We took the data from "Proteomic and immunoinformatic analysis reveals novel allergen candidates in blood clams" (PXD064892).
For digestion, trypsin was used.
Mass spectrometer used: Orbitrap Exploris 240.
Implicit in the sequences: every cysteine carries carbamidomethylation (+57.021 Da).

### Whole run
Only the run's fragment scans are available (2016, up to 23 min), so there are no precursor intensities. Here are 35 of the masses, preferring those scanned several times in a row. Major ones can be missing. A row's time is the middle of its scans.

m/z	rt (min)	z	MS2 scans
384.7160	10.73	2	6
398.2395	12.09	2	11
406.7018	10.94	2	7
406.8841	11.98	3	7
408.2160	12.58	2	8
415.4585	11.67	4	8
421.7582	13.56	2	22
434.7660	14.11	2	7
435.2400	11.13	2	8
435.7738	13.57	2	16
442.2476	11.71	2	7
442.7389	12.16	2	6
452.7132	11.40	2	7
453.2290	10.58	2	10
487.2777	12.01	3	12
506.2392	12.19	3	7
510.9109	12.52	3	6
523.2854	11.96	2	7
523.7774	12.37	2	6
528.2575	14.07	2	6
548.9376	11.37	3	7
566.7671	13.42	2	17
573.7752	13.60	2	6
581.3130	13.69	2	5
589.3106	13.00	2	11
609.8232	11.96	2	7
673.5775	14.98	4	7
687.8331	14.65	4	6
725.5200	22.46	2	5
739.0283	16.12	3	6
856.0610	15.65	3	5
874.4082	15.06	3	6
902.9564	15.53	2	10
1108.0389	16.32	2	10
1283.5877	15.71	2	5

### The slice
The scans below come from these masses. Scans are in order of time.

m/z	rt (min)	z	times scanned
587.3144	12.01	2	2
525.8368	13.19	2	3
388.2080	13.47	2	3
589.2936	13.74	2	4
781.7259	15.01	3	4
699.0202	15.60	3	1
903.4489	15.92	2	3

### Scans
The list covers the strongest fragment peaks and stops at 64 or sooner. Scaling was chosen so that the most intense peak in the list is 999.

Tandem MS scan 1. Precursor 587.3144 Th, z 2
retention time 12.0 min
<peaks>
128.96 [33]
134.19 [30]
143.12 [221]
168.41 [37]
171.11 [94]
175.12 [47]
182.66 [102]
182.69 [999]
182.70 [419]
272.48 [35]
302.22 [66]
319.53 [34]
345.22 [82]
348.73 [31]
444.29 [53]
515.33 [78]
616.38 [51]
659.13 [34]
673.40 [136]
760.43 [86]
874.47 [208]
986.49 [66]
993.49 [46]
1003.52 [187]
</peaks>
Top hit: AVENSGTAVGIR
Assignment confidence: firm, 99%
Peaks accounted for: 143.12 [a2]; 171.11 [b2]; 175.12 [y1]; 345.22 [y3]; 444.29 [y4]; 515.33 [y5]; 616.38 [y6]; 673.40 [y7]; 760.43 [y8]; 874.47 [y9]; 986.49 [y10-NH3]; 1003.52 [y10]

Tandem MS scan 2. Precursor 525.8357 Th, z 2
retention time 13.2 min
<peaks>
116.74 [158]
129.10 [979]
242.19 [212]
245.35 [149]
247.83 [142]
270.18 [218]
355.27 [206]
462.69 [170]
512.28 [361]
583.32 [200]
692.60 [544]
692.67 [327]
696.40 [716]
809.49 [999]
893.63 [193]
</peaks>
Top hit: IKIIAPPE(me)R
Assignment confidence: fair, 70%
Next best: IKILAPPE(me)R [speculative, 15%]
Peaks accounted for (first sequence): 242.19 [b2]; 355.27 [b3]; 512.28 [y4]; 583.32 [y5]; 696.40 [y6]; 809.49 [y7]

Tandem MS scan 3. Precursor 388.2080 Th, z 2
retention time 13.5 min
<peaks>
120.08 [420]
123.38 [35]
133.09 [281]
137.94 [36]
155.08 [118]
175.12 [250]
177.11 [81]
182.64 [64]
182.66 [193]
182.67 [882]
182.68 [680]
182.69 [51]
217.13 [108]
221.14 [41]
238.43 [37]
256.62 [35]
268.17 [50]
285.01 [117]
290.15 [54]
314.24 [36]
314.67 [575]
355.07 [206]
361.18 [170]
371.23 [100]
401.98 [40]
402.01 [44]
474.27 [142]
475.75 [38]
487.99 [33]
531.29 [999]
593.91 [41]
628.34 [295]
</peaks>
Top hit: FPGIADR
Assignment confidence: firm, 99%
Peaks accounted for: 120.08 [Imm-F]; 155.08 [internal-PG]; 175.12 [y1]; 217.13 [a2]; 268.17 [internal-PGI]; 290.15 [y2]; 314.67 [y6++]; 361.18 [y3]; 474.27 [y4]; 531.29 [y5]; 628.34 [y6]

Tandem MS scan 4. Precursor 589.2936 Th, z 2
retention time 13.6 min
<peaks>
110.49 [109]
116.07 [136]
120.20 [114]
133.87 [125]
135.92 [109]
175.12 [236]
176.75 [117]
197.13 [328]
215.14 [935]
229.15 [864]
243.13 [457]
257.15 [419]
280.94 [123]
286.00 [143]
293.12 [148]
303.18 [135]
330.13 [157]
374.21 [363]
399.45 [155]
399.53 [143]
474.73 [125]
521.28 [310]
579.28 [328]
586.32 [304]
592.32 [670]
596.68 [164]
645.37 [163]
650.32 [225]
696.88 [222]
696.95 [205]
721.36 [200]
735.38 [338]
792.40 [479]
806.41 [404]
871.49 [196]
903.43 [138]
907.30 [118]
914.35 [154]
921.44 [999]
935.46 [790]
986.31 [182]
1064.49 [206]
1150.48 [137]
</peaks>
Top hit: LE(me)EAEAFAQR
Assignment confidence: fair, 75%
Next best: LEE(me)AEAFAQR [speculative, 5%]; LEEAE(me)AFAQR [speculative, 5%]
Peaks accounted for (first sequence): 175.12 [y1]; 229.15 [a2]; 257.15 [b2]; 303.18 [y2]; 330.13 [internal-EAE]; 374.21 [y3]; 521.28 [y4]; 592.32 [y5]; 721.36 [y6]; 792.40 [y7]; 903.43 [y8-H2O]; 921.44 [y8]

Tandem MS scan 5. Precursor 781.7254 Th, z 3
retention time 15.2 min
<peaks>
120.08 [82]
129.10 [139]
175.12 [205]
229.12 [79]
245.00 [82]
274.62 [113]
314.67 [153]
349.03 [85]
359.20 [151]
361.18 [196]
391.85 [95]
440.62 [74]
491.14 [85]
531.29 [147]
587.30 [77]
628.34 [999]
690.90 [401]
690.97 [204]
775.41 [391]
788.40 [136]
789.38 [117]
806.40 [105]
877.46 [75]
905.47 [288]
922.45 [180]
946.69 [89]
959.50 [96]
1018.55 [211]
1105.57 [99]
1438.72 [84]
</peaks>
Relative to scan 3, the neutral mass is about 1567.75 Da heavier. Recurring here: scan 3's y1, y3, y5, y6 and y6++.
Top hit: KDLYANTVLSGGTTM(ox)FPGIADR
Assignment confidence: good, 85%
Peaks accounted for: 120.08 [Imm-F]; 175.12 [y1]; 229.12 [y4-NH3++]; 314.67 [y6++]; 361.18 [y3]; 531.29 [y5]; 628.34 [y6]; 775.41 [y7]; 788.40 [b7-H2O]; 789.38 [b7-NH3]; 806.40 [b7]; 905.47 [b8]; 922.45 [y8]; 959.50 [y9-CH4SO]; 1018.55 [b9]; 1105.57 [b10]; 1438.72 [y14]

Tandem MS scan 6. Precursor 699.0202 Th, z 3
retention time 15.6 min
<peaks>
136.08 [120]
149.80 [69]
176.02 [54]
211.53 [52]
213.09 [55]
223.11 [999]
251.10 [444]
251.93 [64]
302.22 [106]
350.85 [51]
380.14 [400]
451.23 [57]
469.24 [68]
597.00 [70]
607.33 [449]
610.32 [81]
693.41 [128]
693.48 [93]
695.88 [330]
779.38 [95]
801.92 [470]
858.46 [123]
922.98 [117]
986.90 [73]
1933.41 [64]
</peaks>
Top hit: SYELPDGQVITIGDERFR
Assignment confidence: good, 90%
Peaks accounted for: 136.08 [Imm-Y]; 213.09 [internal-PD]; 223.11 [a2]; 251.10 [b2]; 380.14 [b3]; 607.33 [y4]; 610.32 [internal-PDGQVI]; 695.88 [y12++]; 779.38 [y6]; 801.92 [y14++]; 858.46 [y15++]; 922.98 [y16++]

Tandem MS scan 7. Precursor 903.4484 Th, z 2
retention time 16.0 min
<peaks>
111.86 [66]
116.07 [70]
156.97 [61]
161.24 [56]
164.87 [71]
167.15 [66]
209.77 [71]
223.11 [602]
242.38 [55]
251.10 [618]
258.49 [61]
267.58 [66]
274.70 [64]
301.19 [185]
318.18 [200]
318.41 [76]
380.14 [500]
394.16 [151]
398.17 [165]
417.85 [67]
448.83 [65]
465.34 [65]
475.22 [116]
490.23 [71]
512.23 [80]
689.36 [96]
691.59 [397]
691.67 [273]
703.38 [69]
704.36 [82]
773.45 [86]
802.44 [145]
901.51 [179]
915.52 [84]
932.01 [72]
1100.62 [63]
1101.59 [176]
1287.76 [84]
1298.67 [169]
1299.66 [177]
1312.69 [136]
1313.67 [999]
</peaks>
Top hit: SYELPDGQVITIGDE(me)R
Assignment confidence: tentative, 40%
Peaks accounted for: 223.11 [a2]; 251.10 [b2]; 318.18 [y2]; 380.14 [b3]; 398.17 [internal-PDGQ]; 475.22 [b4-H2O]; 490.23 [y4]; 704.36 [y6]; 1101.59 [y10]; 1298.67 [b12-H2O]; 1299.66 [b12-H2O isotope]; 1313.67 [y12]

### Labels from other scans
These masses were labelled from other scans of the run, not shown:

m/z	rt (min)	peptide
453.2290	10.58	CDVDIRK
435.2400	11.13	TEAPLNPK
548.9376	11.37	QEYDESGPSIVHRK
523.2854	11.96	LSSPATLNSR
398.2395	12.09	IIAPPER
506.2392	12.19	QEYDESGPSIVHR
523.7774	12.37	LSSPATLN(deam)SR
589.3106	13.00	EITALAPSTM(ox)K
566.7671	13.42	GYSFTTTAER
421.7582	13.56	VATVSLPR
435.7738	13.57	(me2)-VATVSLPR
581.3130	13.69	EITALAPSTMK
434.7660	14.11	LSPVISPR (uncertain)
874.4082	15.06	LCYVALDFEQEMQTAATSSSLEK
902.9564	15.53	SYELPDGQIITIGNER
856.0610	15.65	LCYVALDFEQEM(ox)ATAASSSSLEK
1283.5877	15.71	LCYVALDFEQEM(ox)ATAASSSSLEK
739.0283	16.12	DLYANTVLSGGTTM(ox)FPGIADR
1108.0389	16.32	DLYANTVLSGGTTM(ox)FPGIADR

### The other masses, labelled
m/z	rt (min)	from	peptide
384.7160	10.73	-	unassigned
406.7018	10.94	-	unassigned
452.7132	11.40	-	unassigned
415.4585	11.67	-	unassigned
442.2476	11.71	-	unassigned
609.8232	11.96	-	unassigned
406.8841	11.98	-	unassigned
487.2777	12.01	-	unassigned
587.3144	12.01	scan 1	AVENSGTAVGIR
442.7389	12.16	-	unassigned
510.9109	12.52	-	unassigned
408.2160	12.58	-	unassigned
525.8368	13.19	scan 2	IKIIAPPE(me)R (I or L uncertain)
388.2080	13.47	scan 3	FPGIADR
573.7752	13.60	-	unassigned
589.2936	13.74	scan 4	LE(me)EAEAFAQR (site uncertain)
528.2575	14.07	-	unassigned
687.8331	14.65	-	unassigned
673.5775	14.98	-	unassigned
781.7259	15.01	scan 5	KDLYANTVLSGGTTM(ox)FPGIADR
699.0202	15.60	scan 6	SYELPDGQVITIGDERFR
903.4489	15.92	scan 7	SYELPDGQVITIGDE(me)R (only a guess)
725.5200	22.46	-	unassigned